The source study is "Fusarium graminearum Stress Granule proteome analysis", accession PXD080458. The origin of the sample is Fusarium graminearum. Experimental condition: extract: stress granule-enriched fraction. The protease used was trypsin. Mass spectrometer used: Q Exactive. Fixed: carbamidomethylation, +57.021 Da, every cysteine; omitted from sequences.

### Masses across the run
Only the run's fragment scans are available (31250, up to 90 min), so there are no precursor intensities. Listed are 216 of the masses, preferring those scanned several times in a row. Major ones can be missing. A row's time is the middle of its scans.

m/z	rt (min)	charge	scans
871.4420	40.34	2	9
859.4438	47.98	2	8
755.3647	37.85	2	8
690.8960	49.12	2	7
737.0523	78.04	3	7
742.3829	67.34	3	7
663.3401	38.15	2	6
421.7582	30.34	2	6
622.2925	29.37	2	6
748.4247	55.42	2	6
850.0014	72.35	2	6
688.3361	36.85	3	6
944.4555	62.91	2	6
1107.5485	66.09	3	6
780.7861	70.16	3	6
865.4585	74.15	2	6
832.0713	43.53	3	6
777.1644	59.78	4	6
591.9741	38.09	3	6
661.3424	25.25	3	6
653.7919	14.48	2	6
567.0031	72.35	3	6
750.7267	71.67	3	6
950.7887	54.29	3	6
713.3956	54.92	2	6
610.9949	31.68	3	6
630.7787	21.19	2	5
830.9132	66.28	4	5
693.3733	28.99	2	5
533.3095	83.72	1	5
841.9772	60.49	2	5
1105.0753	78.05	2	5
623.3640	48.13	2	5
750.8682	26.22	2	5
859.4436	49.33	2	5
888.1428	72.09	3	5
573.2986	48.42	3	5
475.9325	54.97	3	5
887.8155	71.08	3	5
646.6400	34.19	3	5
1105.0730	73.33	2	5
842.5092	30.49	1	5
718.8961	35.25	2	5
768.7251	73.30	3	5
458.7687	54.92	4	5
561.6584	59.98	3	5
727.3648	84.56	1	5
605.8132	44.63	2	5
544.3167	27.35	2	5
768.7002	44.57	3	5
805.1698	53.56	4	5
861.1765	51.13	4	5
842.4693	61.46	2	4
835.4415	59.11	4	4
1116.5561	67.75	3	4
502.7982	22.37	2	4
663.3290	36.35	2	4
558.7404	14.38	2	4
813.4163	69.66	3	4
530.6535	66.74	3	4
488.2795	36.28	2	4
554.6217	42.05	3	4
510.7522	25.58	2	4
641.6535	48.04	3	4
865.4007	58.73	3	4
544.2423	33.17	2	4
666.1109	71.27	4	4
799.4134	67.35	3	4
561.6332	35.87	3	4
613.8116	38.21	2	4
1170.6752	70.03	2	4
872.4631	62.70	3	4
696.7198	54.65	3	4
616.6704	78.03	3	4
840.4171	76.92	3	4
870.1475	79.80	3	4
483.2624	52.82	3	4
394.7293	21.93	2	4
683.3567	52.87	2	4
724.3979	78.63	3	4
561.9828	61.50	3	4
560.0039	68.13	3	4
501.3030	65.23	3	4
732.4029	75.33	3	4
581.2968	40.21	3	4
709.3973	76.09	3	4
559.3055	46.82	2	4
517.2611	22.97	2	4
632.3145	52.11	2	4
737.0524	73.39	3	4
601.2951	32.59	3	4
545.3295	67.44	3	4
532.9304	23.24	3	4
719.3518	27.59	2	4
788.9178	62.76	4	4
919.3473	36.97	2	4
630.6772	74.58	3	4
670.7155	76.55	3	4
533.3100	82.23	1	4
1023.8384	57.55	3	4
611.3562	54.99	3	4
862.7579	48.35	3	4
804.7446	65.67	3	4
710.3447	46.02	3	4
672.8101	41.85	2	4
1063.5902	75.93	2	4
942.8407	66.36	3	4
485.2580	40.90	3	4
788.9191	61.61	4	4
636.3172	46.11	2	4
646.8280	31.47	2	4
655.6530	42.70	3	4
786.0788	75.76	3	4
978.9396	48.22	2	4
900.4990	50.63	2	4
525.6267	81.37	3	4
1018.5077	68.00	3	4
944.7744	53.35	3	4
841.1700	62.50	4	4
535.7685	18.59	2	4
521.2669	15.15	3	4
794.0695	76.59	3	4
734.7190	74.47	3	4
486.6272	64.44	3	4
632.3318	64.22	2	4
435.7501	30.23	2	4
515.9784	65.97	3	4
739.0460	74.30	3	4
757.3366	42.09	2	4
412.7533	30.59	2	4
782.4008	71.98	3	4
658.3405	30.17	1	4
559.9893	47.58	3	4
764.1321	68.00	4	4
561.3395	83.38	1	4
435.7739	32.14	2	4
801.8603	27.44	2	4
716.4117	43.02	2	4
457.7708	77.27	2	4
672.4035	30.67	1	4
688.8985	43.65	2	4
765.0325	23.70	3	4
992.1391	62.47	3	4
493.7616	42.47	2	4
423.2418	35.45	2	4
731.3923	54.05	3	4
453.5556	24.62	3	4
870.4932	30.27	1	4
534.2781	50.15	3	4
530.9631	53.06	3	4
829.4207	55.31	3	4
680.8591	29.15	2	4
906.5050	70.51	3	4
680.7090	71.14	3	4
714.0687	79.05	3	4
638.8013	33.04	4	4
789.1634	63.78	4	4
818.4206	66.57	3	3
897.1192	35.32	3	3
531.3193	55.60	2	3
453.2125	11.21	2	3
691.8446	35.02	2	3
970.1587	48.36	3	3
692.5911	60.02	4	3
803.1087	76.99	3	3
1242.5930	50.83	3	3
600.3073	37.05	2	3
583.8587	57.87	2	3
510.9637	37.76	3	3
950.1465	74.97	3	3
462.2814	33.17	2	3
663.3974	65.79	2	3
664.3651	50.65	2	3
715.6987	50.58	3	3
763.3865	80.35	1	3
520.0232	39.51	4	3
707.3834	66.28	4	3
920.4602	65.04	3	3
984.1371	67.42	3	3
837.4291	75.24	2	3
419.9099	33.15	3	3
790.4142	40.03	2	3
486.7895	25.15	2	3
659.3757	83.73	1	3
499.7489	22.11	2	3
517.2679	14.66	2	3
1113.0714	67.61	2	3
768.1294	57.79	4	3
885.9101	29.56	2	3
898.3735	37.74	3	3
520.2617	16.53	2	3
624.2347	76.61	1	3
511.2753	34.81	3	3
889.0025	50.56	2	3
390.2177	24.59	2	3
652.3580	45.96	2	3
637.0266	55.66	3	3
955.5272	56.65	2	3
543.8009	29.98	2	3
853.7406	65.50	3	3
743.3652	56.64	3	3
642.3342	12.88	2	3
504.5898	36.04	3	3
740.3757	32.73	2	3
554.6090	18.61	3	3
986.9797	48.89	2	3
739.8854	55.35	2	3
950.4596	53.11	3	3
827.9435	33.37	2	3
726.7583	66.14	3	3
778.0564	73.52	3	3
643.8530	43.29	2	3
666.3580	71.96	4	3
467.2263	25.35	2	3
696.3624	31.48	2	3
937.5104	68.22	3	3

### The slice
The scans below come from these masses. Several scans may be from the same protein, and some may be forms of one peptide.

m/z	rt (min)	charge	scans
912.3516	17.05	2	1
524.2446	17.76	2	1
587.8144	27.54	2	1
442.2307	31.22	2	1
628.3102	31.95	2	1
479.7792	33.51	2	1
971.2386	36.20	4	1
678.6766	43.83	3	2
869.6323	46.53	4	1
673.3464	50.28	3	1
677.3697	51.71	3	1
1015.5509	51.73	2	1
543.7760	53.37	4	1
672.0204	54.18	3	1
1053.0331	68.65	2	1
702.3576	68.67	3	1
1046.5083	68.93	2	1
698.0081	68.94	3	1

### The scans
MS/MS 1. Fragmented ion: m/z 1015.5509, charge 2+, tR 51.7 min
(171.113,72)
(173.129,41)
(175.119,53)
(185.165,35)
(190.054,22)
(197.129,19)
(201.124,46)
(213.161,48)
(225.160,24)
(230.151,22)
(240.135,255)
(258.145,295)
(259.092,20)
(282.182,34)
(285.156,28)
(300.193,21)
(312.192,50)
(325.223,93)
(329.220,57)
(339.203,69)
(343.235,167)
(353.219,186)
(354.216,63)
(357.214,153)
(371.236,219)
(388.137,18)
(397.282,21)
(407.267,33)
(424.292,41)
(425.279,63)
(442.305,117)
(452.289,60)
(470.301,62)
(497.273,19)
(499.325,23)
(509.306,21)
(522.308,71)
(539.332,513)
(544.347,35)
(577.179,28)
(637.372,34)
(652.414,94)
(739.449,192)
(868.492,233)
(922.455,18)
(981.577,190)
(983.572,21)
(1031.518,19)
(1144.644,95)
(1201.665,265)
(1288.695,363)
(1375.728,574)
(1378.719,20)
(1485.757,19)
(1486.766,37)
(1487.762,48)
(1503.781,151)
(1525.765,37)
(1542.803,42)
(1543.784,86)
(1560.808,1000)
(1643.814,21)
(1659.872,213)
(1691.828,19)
Fragment ions: 1560.81: y15 | 1375.73: y13 | 539.33: y5 | 1288.70: y12 | 258.15: b3 | 1201.67: y11 | 240.14: b3-H2O | 868.49: y8 | 371.24: b4 | 1659.87: b17 | 739.45: y7 | 981.58: y9 | 353.22: b4-H2O | 343.24: a4 | 357.21: internal GSLV | 1503.78: y14 | 442.31: a5 | 1144.64: y10 | 652.41: y6 | 1543.78: y15-NH3 | 171.11: b2 | 522.31: y5-NH3 | 354.22: y3-NH3 | 470.30: b5 | 452.29: b5-H2O | 175.12: y1 | 213.16: internal LV | 1487.76: y14-NH3+i | 201.12: internal SL | 1542.80: y15-H2O | 173.13: internal SL-CO | 1486.77: y14-NH3 | 185.17: internal LV-CO | 637.37: b7-H2O | 282.18: internal LPA | 285.16: internal VGQ | 230.15: a3 | 509.31: b6-H2O | 300.19: internal SLV | 1031.52: b11-H2O | 197.13: internal PV
Interpretation: LGSLVGQSSGYIESLPAPVR, near certain
Protein: Nucleosome assembly protein (FUG_LOCUS343219, A0A2H3HCM5, Gibberella zeae)

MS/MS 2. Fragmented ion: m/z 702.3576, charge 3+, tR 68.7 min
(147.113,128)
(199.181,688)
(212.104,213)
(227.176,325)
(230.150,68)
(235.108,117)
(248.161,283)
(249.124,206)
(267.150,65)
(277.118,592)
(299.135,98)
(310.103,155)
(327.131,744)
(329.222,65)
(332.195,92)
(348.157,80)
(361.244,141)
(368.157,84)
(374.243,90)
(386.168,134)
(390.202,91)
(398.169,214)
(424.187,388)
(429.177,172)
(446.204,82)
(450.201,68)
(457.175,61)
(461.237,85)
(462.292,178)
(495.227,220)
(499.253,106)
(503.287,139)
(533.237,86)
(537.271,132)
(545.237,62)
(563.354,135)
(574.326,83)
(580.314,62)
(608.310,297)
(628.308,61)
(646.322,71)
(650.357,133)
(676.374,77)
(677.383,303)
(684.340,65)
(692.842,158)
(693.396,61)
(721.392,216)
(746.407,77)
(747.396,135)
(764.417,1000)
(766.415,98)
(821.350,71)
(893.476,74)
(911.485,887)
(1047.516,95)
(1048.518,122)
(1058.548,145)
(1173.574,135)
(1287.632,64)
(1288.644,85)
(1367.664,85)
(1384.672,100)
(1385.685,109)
Fragment ions: 764.42: y7 | 911.49: y8 | 327.13: internal PND | 199.18: a2 | 277.12: internal FE | 424.19: internal FEF | 227.18: b2 | 677.38: y6 | 248.16: y2 | 495.23: internal FEFA | 721.39: b6 | 398.17: internal APND | 212.10: internal PN | 249.12: internal FE-CO | 462.29: y4 | 692.84: y12^2 | 1058.55: y9 | 361.24: y3 | 503.29: b4 | 1173.57: y10 | 747.40: y7-NH3 | 650.36: b5 | 537.27: internal IFEF | 147.11: y1 | 1048.52: b9+i | 235.11: internal FS | 1385.69: y12+i | 1384.67: y12 | 1047.52: b9 | 390.20: internal IFE | 374.24: b3 | 1288.64: y11+i | 348.16: internal EFA | 746.41: y7-H2O | 893.48: y8-H2O | 230.15: y2-H2O | 450.20: internal FSNT | 1287.63: y11 | 693.40: a6
Interpretation: LIFEFAPNDFFSNTTITK, near certain
Protein: Nucleosome assembly protein (FUG_LOCUS343219, A0A2H3HCM5, Gibberella zeae)

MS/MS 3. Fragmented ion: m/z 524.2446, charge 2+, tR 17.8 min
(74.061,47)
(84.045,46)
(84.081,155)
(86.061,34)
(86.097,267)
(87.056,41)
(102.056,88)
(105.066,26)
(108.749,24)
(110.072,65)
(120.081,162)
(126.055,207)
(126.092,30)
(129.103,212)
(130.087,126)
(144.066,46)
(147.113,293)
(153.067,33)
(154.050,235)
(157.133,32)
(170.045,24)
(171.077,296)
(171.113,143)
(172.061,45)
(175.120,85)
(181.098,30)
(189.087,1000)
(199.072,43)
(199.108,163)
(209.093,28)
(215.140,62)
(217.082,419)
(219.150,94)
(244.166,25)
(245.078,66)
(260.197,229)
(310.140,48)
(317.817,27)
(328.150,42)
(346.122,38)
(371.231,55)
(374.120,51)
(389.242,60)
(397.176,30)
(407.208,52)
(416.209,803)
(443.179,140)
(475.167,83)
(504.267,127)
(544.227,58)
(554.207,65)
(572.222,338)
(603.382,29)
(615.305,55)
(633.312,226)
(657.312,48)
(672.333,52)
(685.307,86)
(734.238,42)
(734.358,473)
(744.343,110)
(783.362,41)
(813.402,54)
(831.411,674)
Fragment ions: 189.09: a2 | 416.21: y7^2 | 831.41: y7 | 734.36: y6 | 217.08: b2 | 572.22: internal PTEDE | 147.11: y1 | 86.10: immonium L/I | 260.20: y2 | 633.31: y5 | 129.10: y1-H2O | 199.11: internal PT | 84.08: immonium K-NH3 | 171.11: internal PT-CO | 443.18: internal PTED | 504.27: y4 | 130.09: y1-NH3 | 102.06: immonium E | 685.31: internal PTEDEI | 475.17: internal TEDE | 245.08: internal ED | 389.24: y3 | 544.23: b5 | 615.31: y5-H2O | 371.23: y3-H2O | 813.40: y7-H2O | 407.21: y7-H2O^2 | 374.12: internal EDE | 310.14: internal EPT-H2O | 74.06: immonium T | 84.05: immonium E-H2O | 199.07: b2-H2O | 328.15: internal EPT | 346.12: internal TED | 397.18: b4-H2O | 181.10: internal PT-H2O
Interpretation: SEPTEDEIK, near certain
Protein: Nucleosome assembly protein (FUG_LOCUS343219, A0A2H3HCM5, Gibberella zeae)

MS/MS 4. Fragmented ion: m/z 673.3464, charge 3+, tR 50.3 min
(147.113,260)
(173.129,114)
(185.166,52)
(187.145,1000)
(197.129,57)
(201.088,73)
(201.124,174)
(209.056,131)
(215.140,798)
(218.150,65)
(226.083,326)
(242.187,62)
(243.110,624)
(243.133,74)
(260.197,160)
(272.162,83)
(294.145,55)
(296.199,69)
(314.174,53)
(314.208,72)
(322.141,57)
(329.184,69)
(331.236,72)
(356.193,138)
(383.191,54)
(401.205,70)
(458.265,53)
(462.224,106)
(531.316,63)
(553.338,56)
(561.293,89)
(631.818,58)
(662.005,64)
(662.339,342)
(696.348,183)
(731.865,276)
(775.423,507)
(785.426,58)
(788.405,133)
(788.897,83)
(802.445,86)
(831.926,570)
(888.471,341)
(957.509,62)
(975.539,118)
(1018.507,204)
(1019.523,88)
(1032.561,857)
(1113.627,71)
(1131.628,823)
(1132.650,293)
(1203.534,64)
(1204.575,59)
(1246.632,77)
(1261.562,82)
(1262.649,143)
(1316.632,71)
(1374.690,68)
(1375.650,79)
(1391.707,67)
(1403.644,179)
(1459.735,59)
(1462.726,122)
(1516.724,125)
Fragment ions: 243.11: b2 | 831.93: y15^2 | 888.47: y16^2 | 226.08: b2-NH3 | 731.87: y13^2 | 147.11: y1 | 696.35: y12^2 | 260.20: y2 | 1262.65: y11 | 356.19: b3 | 788.41: y14^2 | 1462.73: y13 | 802.45: y7 | 272.16: internal SLA | 314.21: y3-NH3 | 331.24: y3 | 401.21: internal SLAE | 329.18: internal QIS | 531.32: y5 | 242.19: y2-H2O | 785.43: y7-NH3 | 631.82: y11^2 | 314.17: internal LAE
Interpretation: NQISLAEMITDRDEAALK, near certain
Protein: Nucleosome assembly protein (FUG_LOCUS343219, A0A2H3HCM5, Gibberella zeae)
Probable second peptide in the scan: TLVGSILTVDEAK/2 at m/z 673.38, with 215.14: b2 | 218.15: y2 | 458.27: b5 | 462.22: y4 | 561.29: y5 | 662.34: y6 | 775.42: y7 | 975.54: y9 | 1032.56: y10 | 1131.63: y11

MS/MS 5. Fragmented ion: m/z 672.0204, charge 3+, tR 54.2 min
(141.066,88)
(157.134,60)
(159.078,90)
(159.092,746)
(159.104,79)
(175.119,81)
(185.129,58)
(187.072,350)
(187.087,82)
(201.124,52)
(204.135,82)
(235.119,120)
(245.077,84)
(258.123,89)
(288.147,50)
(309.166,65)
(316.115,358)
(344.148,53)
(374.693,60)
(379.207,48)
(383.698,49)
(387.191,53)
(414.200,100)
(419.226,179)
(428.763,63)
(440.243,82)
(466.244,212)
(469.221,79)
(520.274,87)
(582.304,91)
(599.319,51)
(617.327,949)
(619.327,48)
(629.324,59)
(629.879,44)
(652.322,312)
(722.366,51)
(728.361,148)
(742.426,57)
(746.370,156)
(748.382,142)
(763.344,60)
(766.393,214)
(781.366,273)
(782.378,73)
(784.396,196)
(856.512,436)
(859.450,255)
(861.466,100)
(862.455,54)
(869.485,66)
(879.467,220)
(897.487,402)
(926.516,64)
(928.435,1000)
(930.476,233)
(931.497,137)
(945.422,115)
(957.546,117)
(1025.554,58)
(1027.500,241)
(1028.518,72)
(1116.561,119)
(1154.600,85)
Fragment ions: no ion series assigned
Interpretation: not identified

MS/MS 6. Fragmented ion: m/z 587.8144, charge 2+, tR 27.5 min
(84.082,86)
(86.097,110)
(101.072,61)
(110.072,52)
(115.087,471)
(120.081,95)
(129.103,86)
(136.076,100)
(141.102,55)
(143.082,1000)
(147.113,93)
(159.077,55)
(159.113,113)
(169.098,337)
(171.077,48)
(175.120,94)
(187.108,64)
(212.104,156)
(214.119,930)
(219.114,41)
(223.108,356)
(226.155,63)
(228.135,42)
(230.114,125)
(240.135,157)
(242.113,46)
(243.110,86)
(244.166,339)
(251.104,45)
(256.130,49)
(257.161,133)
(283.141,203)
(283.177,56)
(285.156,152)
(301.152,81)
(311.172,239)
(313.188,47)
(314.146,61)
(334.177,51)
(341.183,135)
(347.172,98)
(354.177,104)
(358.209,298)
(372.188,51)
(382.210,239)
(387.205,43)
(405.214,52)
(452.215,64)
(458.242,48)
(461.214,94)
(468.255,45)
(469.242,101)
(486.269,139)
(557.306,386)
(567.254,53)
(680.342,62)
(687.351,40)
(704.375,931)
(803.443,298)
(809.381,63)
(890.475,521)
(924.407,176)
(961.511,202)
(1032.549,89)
Fragment ions: 143.08: b2 | 704.38: y6 | 214.12: b3 | 890.48: y8 | 115.09: a2 | 557.31: y5 | 244.17: y2 | 169.10: internal SV-H2O | 803.44: y7 | 358.21: y3 | 961.51: y9 | 212.10: internal NP | 285.16: b4 | 486.27: y4 | 341.18: y3-NH3 | 257.16: a4 | 230.11: internal AAS | 159.11: internal SV-CO | 354.18: b5-H2O | 469.24: y4-NH3 | 347.17: internal FAQ | 120.08: immonium F | 461.21: internal FAQN | 147.11: y1 | 1032.55: y10 | 129.10: y1-H2O | 84.08: immonium K-NH3 | 243.11: internal QN | 301.15: internal AAAS | 187.11: internal SV | 226.16: y2-H2O | 101.07: immonium Q | 314.15: internal AQN | 159.08: internal AS | 405.21: internal ASVF | 372.19: b5 | 334.18: internal SVF | 468.26: y4-H2O | 219.11: internal FA | 687.35: y6-NH3
Interpretation: AAAASVFAQNPK, near certain
Protein: Nucleosome assembly protein (FUG_LOCUS343219, A0A2H3HCM5, Gibberella zeae)
Probable second peptide in the scan: SYDELNYDR/2 at m/z 587.75, with 175.12: y1 | 251.10: b2 | 567.25: y4 | 680.34: y5 | 809.38: y6 | 924.41: y7

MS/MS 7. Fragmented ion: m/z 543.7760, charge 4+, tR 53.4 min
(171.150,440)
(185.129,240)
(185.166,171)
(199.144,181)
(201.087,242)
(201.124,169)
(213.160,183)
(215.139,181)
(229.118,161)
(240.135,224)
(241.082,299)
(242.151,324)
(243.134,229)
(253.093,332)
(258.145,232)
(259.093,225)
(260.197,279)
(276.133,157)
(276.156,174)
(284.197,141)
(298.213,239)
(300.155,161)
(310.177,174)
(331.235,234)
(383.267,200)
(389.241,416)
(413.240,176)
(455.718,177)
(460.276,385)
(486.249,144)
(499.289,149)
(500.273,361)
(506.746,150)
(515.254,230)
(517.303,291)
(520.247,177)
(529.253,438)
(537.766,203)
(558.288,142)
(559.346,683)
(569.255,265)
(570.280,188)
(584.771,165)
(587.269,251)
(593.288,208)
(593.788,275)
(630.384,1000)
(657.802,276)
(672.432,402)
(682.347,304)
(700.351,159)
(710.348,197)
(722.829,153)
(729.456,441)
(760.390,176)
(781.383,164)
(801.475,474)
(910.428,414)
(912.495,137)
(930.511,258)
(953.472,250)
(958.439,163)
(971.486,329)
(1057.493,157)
Fragment ions: 630.38: y5 | 729.46: y6 | 529.25: b9^2 | 389.24: y3 | 910.43: b8 | 500.27: y4-NH3 | 253.09: b2 | 517.30: y4 | 657.80: b11^2 | 593.79: b10^2+i | 258.15: y2-H2O | 593.29: b10^2 | 710.35: b6 | 520.25: b9-H2O^2 | 455.72: b8^2 | 276.16: y2 | 584.77: b10-NH3^2 | 781.38: b7 | 1057.49: b9 | 499.29: y4-H2O
Interpretation: DHSKLEAEFQEEVLQLEK, near certain
Protein: Nucleosome assembly protein (FUG_LOCUS343219, A0A2H3HCM5, Gibberella zeae)

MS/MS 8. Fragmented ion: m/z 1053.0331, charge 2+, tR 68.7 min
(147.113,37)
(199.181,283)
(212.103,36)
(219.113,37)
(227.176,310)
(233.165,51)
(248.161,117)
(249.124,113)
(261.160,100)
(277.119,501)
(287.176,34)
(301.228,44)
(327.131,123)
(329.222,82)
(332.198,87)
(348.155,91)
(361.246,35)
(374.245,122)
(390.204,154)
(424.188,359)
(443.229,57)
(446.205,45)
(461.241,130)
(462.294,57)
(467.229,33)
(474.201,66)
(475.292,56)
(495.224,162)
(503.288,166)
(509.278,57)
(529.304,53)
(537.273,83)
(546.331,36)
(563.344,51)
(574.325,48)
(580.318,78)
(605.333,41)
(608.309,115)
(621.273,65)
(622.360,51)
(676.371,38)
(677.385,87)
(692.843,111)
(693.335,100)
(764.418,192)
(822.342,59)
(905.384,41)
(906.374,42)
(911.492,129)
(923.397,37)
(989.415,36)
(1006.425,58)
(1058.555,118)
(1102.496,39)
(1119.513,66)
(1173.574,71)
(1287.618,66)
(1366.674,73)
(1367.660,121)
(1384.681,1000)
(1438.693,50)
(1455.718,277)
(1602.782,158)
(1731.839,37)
The same neutral mass as scan 2, at another charge and at about the same time. Shared peaks include scan 2's y6, y7, y8, y9, y10, y11, y12 and y12^2.
Fragment ions: 1384.68: y12 | 277.12: internal FE | 424.19: internal FEF | 227.18: b2 | 199.18: a2 | 1455.72: y13 | 764.42: y7 | 503.29: b4 | 495.22: internal FEFA | 1602.78: y14 | 390.20: internal IFE | 911.49: y8 | 327.13: internal PND | 374.25: b3 | 1367.66: y12-NH3 | 1058.56: y9 | 248.16: y2 | 249.12: internal FE-CO | 692.84: y12^2 | 261.16: internal IF | 348.16: internal EFA | 677.39: y6 | 537.27: internal IFEF | 1366.67: y12-H2O | 1173.57: y10 | 474.20: internal PNDF | 1287.62: y11 | 621.27: internal PNDFF | 462.29: y4 | 475.29: a4 | 563.34: y5 | 233.17: internal IF-CO | 1438.69: y13-NH3 | 219.11: internal FA | 147.11: y1 | 1731.84: y15 | 212.10: internal PN | 361.25: y3
Interpretation: LIFEFAPNDFFSNTTITK, near certain
Protein: Nucleosome assembly protein (FUG_LOCUS343219, A0A2H3HCM5, Gibberella zeae)

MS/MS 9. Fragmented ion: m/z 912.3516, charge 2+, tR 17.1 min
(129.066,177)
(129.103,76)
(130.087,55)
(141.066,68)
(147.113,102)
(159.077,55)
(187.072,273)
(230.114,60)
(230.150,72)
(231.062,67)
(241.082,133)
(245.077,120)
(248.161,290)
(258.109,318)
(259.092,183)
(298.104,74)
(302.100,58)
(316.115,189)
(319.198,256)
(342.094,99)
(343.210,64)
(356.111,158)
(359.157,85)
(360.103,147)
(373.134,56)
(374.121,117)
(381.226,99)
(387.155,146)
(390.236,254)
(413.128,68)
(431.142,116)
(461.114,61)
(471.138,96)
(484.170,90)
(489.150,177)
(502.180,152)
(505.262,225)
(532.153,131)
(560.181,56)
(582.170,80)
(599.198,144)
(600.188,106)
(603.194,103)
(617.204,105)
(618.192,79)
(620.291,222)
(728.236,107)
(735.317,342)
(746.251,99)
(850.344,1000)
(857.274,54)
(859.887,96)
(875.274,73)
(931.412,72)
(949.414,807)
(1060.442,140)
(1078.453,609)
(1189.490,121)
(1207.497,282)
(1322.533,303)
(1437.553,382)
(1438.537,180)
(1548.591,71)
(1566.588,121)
Fragment ions: 850.34: y8 | 949.41: y9 | 1078.45: y10 | 1437.55: y13 | 735.32: y7 | 258.11: b3 | 1322.53: y12 | 248.16: y2 | 1207.50: y11 | 187.07: internal GE | 319.20: y3 | 390.24: y4 | 505.26: y5 | 620.29: y6 | 316.12: internal GEE | 259.09: internal EE | 129.07: b2 | 489.15: internal EEDD | 356.11: internal EED-H2O | 502.18: b5 | 360.10: internal EDD | 387.16: b4 | 599.20: b6-H2O | 1060.44: y10-H2O | 241.08: internal EE-H2O | 1189.49: y11-H2O | 1566.59: y14 | 245.08: internal ED | 374.12: internal EED | 431.14: internal GEED | 728.24: b7-H2O | 617.20: b6 | 147.11: y1 | 746.25: b7 | 342.09: internal EDD-H2O | 484.17: b5-H2O | 359.16: a4 | 129.10: y1-H2O | 298.10: internal GEE-H2O | 931.41: y9-H2O | 230.15: y2-H2O | 1548.59: y14-H2O | 231.06: internal DD | 461.11: internal DDDD | 230.11: a3 | 302.10: internal DDA | 373.13: internal DDAA | 130.09: y1-NH3 | 159.08: internal GE-CO | 857.27: b8-H2O
Interpretation: AGEEDDEEVDDDDAATK, near certain
Protein: Nucleosome assembly protein (FUG_LOCUS343219, A0A2H3HCM5, Gibberella zeae)

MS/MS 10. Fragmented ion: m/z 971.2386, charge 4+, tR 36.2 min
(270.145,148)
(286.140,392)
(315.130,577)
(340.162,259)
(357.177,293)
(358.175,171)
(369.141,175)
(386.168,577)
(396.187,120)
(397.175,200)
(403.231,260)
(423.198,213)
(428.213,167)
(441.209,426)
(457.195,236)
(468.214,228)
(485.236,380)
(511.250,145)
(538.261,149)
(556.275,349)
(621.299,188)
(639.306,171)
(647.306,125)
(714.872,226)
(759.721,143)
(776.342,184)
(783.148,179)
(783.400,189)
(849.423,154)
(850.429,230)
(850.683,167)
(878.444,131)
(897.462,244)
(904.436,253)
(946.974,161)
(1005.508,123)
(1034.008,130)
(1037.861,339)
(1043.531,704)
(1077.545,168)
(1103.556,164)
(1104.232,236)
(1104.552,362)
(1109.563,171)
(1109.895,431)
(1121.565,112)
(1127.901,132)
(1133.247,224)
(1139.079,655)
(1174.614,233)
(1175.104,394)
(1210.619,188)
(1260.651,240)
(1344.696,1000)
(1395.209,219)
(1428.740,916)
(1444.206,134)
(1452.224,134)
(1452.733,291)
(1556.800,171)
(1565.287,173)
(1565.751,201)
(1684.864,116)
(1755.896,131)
Fragment ions: 1344.70: y26^2 | 1428.74: y13 | 1043.53: y30^3 | 1139.08: y21^2 | 386.17: b4 | 315.13: b3 | 1109.90: y32^3+i | 441.21: internal TPQN | 286.14: internal DAV | 485.24: b5 | 1104.55: y9 | 556.28: b6 | 357.18: internal DAVA | 1452.73: y28^2+i | 403.23: y3 | 340.16: internal PQN | 904.44: y7 | 1260.65: y24^2 | 1174.61: y22^2 | 468.21: b5-NH3 | 714.87: y13^2 | 1133.25: y33^3 | 1395.21: y27^2 | 783.40: y22^3 | 776.34: y6 | 369.14: b4-NH3 | 639.31: internal PTPQNT | 358.18: a4 | 1109.56: y32^3 | 1556.80: y14 | 946.97: y17^2 | 538.26: b6-H2O | 270.15: internal APT | 759.72: y21^3 | 1452.22: y28^2 | 878.44: y16^2 | 1755.90: y16 | 1034.01: y19^2 | 647.31: y5 | 1684.86: y15
Interpretation: AQDAVAPTPQNTPATAAPISSHAQQPGVASIKEEDLDR, near certain
Protein: Nucleosome assembly protein (FUG_LOCUS343219, A0A2H3HCM5, Gibberella zeae)

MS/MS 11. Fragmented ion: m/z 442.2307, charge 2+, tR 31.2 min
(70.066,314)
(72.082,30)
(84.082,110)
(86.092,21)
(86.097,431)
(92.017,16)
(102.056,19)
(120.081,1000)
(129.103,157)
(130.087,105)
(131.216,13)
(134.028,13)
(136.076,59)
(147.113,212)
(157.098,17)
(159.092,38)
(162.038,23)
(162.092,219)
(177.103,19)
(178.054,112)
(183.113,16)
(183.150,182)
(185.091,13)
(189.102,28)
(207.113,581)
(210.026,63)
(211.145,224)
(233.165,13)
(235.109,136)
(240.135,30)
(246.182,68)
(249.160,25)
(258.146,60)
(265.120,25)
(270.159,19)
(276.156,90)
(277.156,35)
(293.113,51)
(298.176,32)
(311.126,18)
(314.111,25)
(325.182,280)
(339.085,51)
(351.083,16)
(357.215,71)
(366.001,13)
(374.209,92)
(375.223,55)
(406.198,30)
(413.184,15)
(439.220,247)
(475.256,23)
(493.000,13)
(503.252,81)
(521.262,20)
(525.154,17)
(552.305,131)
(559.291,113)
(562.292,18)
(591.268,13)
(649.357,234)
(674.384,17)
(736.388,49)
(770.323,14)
Fragment ions: 120.08: immonium F | 207.11: a2 | 86.10: immonium L/I | 70.07: immonium P | 325.18: y5^2 | 439.22: y3 | 649.36: y5 | 211.15: internal PL | 147.11: y1 | 183.15: internal PL-CO | 129.10: y1-H2O | 235.11: b2 | 552.31: y4 | 84.08: immonium K-NH3 | 130.09: y1-NH3 | 374.21: internal PLY | 276.16: y2 | 503.25: internal PLYE | 258.15: y2-H2O | 136.08: immonium Y | 293.11: internal YE | 736.39: y6 | 277.16: internal LY | 298.18: internal SPL | 406.20: internal LYE | 249.16: internal LY-CO | 265.12: internal YE-CO | 102.06: immonium E | 157.10: internal SP-CO | 185.09: internal SP
Interpretation: FSPLYEK, near certain
Protein: Nucleosome assembly protein (FUG_LOCUS343219, A0A2H3HCM5, Gibberella zeae)

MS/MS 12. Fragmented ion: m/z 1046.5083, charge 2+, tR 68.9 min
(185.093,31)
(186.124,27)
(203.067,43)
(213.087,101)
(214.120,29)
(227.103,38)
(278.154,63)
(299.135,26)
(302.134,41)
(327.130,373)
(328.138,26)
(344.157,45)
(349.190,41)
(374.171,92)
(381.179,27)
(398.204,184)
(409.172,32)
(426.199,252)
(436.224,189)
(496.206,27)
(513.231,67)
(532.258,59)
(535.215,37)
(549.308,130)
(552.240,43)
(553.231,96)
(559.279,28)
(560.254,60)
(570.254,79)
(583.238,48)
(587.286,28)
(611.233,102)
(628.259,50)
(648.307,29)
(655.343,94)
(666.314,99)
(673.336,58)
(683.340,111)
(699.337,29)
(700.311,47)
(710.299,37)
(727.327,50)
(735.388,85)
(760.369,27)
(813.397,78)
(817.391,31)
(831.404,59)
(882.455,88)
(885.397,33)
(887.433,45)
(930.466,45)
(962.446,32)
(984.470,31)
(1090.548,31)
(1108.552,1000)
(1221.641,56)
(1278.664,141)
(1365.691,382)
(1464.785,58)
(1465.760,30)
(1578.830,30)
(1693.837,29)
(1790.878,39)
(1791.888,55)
Fragment ions: 1108.55: y9 | 1365.69: y12 | 327.13: internal PDN | 426.20: internal VPDN | 436.22: y4 | 1278.66: y11 | 549.31: y5 | 611.23: b6-NH3 | 213.09: internal PD | 374.17: internal PEF | 882.46: y7 | 735.39: y6 | 570.25: internal PDNVSG | 513.23: internal PDNVS | 278.15: y2 | 560.25: internal PEFW | 673.34: internal PEFWL | 1221.64: y10 | 1791.89: y16+i | 628.26: b6 | 727.33: b7 | 887.43: y16-NH3^2 | 203.07: b2 | 349.19: y3 | 302.13: b3 | 1790.88: y16 | 227.10: internal PE | 710.30: b7-NH3 | 1090.55: y9-H2O | 185.09: internal PD-CO | 984.47: b10 | 1693.84: y15 | 214.12: internal NV | 699.34: a7 | 760.37: internal PEFWLS | 186.12: internal NV-CO | 381.18: b4-H2O | 496.21: b5-H2O
Interpretation: SDVPDNVSGIPEFWLSAMK, near certain
Protein: Nucleosome assembly protein (FUG_LOCUS343219, A0A2H3HCM5, Gibberella zeae)

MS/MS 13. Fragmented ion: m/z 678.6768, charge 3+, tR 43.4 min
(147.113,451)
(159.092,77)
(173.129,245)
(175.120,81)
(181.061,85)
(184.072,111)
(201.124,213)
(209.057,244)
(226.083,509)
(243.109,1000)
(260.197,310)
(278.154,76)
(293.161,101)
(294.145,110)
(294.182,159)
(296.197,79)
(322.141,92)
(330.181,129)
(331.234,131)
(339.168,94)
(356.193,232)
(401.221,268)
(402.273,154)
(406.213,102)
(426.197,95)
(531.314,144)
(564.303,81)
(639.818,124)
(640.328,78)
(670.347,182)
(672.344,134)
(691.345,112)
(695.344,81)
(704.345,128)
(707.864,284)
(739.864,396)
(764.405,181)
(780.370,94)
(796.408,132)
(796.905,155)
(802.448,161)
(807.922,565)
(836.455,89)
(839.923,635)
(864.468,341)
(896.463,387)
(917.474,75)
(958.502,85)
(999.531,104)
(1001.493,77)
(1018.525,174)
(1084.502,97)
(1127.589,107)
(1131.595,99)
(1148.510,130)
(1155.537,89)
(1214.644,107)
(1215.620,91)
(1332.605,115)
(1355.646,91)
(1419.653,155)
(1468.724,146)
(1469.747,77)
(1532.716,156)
Compared with scan 4, the neutral mass is about 15.99 Da heavier. Recurring here: scan 4's b2, b3, y1, y2, y3, y5 and y7. Moved by the same mass, divided by the ion's charge: that scan's y11^2 to 639.82, y12^2 to 704.35, y13^2 to 739.86, y14^2 to 796.41, y15^2 to 839.92.
Fragment ions: 243.11: b2 | 839.92: y15^2 | 807.92: y15-CH4SO^2 | 226.08: b2-NH3 | 147.11: y1 | 739.86: y13^2 | 896.46: y16^2 | 864.47: y16-CH4SO^2 | 260.20: y2 | 707.86: y13-CH4SO^2 | 173.13: internal IS-CO | 356.19: b3 | 201.12: internal IS | 764.41: y14-CH4SO^2 | 1018.53: y9 | 802.45: y7 | 796.91: y14^2+i | 402.27: y4 | 531.31: y5 | 672.34: y12-CH4SO^2 | 796.41: y14^2 | 331.23: y3 | 704.35: y12^2 | 639.82: y11^2 | 1214.64: y11-CH4SO | 1131.60: y10 | 426.20: b4-NH3 | 339.17: b3-NH3 | 695.34: y12-H2O^2 | 1001.49: y9-NH3 | 917.47: y8
Interpretation: NQISLAEM(ox)ITDRDEAALK, near certain
Protein: Nucleosome assembly protein (FUG_LOCUS343219, A0A2H3HCM5, Gibberella zeae)

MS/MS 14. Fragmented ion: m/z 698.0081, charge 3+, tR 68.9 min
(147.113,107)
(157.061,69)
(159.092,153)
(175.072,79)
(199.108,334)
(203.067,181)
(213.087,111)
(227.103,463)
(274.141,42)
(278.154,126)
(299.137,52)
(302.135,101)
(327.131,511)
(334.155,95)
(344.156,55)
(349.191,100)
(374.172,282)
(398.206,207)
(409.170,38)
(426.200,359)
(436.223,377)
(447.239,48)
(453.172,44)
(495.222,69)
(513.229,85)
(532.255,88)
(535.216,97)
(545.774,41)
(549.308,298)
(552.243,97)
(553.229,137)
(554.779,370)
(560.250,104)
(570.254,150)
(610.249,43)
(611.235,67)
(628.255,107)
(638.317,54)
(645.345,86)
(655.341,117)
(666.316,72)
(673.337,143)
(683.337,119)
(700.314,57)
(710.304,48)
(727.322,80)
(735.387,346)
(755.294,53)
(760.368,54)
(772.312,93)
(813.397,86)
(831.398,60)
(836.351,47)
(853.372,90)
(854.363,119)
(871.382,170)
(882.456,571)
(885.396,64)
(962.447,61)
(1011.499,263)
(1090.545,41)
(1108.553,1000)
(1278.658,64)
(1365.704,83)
The same neutral mass as scan 12, in a different charge state and at about the same time. Recurring here: scan 12's y2, y3, y4, y5, y6, y7, y9 and y11.
Fragment ions: 1108.55: y9 | 882.46: y7 | 327.13: internal PDN | 227.10: internal PE | 436.22: y4 | 554.78: y9^2 | 426.20: internal VPDN | 735.39: y6 | 199.11: internal PE-CO | 549.31: y5 | 374.17: internal PEF | 1011.50: y8 | 203.07: b2 | 871.38: b9 | 159.09: immonium W | 570.25: internal PDNVSG | 673.34: internal PEFWL | 278.15: y2 | 213.09: internal PD | 147.11: y1 | 628.26: b6 | 560.25: internal PEFW | 302.14: b3 | 349.19: y3 | 334.16: internal FW | 853.37: b9-H2O | 513.23: internal PDNVS | 727.32: b7 | 175.07: a2 | 611.24: b6-NH3 | 1278.66: y11 | 760.37: internal PEFWLS | 710.30: b7-NH3 | 447.24: internal FWL | 610.25: b6-H2O | 274.14: a3 | 545.77: y9-H2O^2 | 1090.55: y9-H2O
Interpretation: SDVPDNVSGIPEFWLSAMK, near certain
Protein: Nucleosome assembly protein (FUG_LOCUS343219, A0A2H3HCM5, Gibberella zeae)

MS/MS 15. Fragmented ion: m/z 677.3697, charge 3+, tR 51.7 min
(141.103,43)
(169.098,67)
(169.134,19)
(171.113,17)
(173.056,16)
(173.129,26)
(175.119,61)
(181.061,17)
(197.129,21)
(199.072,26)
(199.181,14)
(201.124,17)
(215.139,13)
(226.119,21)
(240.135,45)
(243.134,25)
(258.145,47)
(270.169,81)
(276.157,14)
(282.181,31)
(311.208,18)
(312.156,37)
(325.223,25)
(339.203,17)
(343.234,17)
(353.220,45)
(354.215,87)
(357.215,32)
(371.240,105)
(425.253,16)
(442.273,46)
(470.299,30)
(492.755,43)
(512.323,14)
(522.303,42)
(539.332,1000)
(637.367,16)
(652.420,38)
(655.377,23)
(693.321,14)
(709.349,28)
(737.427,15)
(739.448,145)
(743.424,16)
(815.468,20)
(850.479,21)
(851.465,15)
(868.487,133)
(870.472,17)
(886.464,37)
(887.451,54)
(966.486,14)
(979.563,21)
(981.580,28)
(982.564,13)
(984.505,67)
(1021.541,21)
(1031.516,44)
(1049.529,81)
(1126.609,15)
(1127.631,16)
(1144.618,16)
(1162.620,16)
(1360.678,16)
Same neutral mass as scan 1, in a different charge state and at about the same time. Shared peaks include scan 1's b3, b5, y1, y5, y6, y7, y8 and y9.
Fragment ions: 539.33: y5 | 739.45: y7 | 868.49: y8 | 371.24: y3 | 354.22: y3-NH3 | 270.17: y5^2 | 1049.53: b11 | 169.10: internal PA | 175.12: y1 | 258.15: b3 | 353.22: b4-H2O | 240.14: b3-H2O | 1031.52: b11-H2O | 141.10: internal PA-CO | 522.30: y5-NH3 | 652.42: y6 | 886.46: b10 | 357.22: internal GSLV | 282.18: internal LPA | 470.30: b5 | 981.58: y9 | 173.13: internal SL-CO | 243.13: internal IE | 655.38: b7 | 850.48: y8-H2O | 197.13: internal PV | 1021.54: a11 | 169.13: internal PV-CO | 171.11: b2 | 201.12: internal SL | 425.25: y4-NH3 | 637.37: b7-H2O | 1360.68: b14-H2O | 1162.62: b12 | 851.47: y8-NH3 | 215.14: internal IE-CO
Interpretation: LGSLVGQSSGYIESLPAPVR, near certain
Protein: Nucleosome assembly protein (FUG_LOCUS343219, A0A2H3HCM5, Gibberella zeae)
Probable second peptide in the scan: KLVGNPQLEFVAAPALAPPTAQVDEK/4 at m/z 676.62, with 276.16: y2 | 512.32: b5 | 737.43: b7 | 887.45: y8 | 979.56: b9 | 984.51: y9

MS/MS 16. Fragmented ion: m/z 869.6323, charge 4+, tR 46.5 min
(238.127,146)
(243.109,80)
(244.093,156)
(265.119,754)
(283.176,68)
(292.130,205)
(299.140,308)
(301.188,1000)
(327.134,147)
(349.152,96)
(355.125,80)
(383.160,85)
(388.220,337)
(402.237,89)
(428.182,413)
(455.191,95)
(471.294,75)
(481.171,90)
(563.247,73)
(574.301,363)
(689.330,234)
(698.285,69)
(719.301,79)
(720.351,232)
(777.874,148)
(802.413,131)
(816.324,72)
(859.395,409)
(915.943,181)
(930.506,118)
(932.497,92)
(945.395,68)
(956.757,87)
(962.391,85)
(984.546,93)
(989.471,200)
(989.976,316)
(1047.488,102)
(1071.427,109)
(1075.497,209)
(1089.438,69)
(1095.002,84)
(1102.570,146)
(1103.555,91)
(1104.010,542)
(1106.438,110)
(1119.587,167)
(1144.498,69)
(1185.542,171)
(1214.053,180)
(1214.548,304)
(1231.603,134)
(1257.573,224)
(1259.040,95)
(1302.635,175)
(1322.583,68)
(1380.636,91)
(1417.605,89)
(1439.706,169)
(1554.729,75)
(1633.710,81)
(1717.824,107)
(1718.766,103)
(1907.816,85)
Fragment ions: 301.19: y3 | 265.12: b2 | 1104.01: y20^2 | 428.18: b3 | 859.40: y15^2 | 574.30: y5 | 388.22: y4 | 989.98: y17^2+i | 299.14: internal YY-CO | 1214.55: y22^2+i | 689.33: y6 | 720.35: y13^2 | 1257.57: y23^2 | 1075.50: y19^2 | 292.13: internal YQ | 989.47: y17^2 | 915.94: y16^2 | 1214.05: y22^2 | 1302.64: y12 | 1185.54: y21^2 | 1439.71: y13 | 244.09: internal NE | 777.87: y14^2 | 327.13: internal YY | 1231.60: y11 | 802.41: y7 | 930.51: y8 | 1106.44: b9 | 455.19: internal YYQ | 962.39: b7 | 1095.00: y20-H2O^2 | 243.11: internal QN | 719.30: b5 | 1554.73: y14 | 816.32: b6-NH3 | 283.18: y3-H2O
Interpretation: TYYYQNESGYGGDFIYDHAEGDKIDWSPGK, near certain
Protein: Nucleosome assembly protein (FUG_LOCUS343219, A0A2H3HCM5, Gibberella zeae)

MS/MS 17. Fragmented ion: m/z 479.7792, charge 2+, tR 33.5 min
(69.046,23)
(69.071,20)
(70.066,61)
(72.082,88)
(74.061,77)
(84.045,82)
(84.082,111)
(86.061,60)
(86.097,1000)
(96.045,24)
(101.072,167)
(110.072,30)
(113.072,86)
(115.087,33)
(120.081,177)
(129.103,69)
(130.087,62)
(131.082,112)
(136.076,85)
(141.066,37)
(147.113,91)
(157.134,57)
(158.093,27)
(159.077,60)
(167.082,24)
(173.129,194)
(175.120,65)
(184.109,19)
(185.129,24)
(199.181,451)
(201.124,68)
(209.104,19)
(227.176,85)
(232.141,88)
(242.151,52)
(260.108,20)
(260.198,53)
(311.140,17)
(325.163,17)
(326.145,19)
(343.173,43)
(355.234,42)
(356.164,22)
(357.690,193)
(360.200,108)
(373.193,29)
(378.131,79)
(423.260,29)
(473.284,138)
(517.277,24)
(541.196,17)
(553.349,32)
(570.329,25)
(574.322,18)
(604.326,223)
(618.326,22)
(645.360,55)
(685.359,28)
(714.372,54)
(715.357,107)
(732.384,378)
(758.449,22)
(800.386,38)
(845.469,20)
Fragment ions: 86.10: immonium L/I | 199.18: a2 | 732.38: y6 | 604.33: y5 | 101.07: immonium Q | 473.28: y4 | 360.20: y3 | 715.36: y6-NH3 | 232.14: y2 | 227.18: b2 | 84.05: immonium Q-NH3 | 175.12: y1 | 242.15: internal IQ | 343.17: y3-NH3 | 355.23: b3 | 373.19: internal IQM | 158.09: y1-NH3 | 260.11: internal QM | 845.47: y7
Interpretation: LIQMIQGR, near certain
Protein: Nucleosome assembly protein (FUG_LOCUS343219, A0A2H3HCM5, Gibberella zeae)

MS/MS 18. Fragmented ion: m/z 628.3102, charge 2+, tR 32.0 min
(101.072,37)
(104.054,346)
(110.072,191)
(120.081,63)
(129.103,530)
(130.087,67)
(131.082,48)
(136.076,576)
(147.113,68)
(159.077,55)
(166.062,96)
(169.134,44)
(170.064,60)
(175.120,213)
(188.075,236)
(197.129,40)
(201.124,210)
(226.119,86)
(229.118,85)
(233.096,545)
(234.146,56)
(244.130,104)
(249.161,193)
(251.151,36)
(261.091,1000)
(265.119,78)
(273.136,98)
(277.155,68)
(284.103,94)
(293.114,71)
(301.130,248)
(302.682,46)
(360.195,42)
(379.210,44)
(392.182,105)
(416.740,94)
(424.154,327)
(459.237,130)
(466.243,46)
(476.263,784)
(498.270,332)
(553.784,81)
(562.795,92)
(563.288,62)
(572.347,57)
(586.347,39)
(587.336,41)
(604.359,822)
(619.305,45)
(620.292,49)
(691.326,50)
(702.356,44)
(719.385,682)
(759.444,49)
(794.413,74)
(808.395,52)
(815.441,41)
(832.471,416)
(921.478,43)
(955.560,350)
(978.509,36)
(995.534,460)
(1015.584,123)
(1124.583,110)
Fragment ions: 261.09: b2 | 604.36: y5 | 476.26: y4 | 719.39: y6 | 136.08: immonium Y | 233.10: a2 | 995.53: y8 | 832.47: y7 | 104.05: immonium M | 498.27: y8^2 | 424.15: b3 | 175.12: y1 | 201.12: internal LD-CO | 249.16: internal YL-CO | 459.24: y4-NH3 | 1124.58: y9 | 392.18: internal YLD | 244.13: internal DK | 416.74: y7^2 | 562.80: y9^2 | 229.12: internal LD | 553.78: y9-H2O^2 | 265.12: internal EY-CO | 293.11: internal EY | 277.16: internal YL | 120.08: immonium F | 302.68: y5^2 | 619.31: p-H2O^2 | 379.21: y3 | 702.36: y6-NH3 | 360.20: y6^2 | 587.34: y5-NH3 | 815.44: y7-NH3 | 978.51: y8-NH3
Interpretation: MEYLDKPGFR, near certain
Protein: Nucleosome assembly protein (FUG_LOCUS343219, A0A2H3HCM5, Gibberella zeae)

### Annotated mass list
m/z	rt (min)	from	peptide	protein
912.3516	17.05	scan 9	AGEEDDEEVDDDDAATK	Nucleosome assembly protein (A0A2H3HCM5)
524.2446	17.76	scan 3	SEPTEDEIK	Nucleosome assembly protein (A0A2H3HCM5)
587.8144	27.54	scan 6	AAAASVFAQNPK	Nucleosome assembly protein (A0A2H3HCM5)
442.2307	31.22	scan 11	FSPLYEK	Nucleosome assembly protein (A0A2H3HCM5)
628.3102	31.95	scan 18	MEYLDKPGFR	Nucleosome assembly protein (A0A2H3HCM5)
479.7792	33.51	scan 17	LIQMIQGR	Nucleosome assembly protein (A0A2H3HCM5)
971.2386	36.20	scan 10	AQDAVAPTPQNTPATAAPISSHAQQPGVASIKEEDLDR	Nucleosome assembly protein (A0A2H3HCM5)
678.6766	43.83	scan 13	NQISLAEM(ox)ITDRDEAALK	Nucleosome assembly protein (A0A2H3HCM5)
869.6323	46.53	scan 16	TYYYQNESGYGGDFIYDHAEGDKIDWSPGK	Nucleosome assembly protein (A0A2H3HCM5)
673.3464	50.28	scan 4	NQISLAEMITDRDEAALK	Nucleosome assembly protein (A0A2H3HCM5)
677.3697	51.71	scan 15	LGSLVGQSSGYIESLPAPVR	Nucleosome assembly protein (A0A2H3HCM5)
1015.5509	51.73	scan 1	LGSLVGQSSGYIESLPAPVR	Nucleosome assembly protein (A0A2H3HCM5)
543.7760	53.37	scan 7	DHSKLEAEFQEEVLQLEK	Nucleosome assembly protein (A0A2H3HCM5)
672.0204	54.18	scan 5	unlabelled	-
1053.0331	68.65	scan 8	LIFEFAPNDFFSNTTITK	Nucleosome assembly protein (A0A2H3HCM5)
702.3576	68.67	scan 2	LIFEFAPNDFFSNTTITK	Nucleosome assembly protein (A0A2H3HCM5)
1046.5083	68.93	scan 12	SDVPDNVSGIPEFWLSAMK	Nucleosome assembly protein (A0A2H3HCM5)
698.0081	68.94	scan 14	SDVPDNVSGIPEFWLSAMK	Nucleosome assembly protein (A0A2H3HCM5)

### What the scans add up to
- Scans 1, 2, 3, 4, 6, 7, 8, 9, 10, 11, 12, 13, 14, 15, 16, 17 and 18: 13 peptides of Nucleosome assembly protein (FUG_LOCUS343219, A0A2H3HCM5, Gibberella zeae). These scans cover residues 10-87, 99-116, 122-128, 137-162, 167-203 and 210-267 of its 406 residues.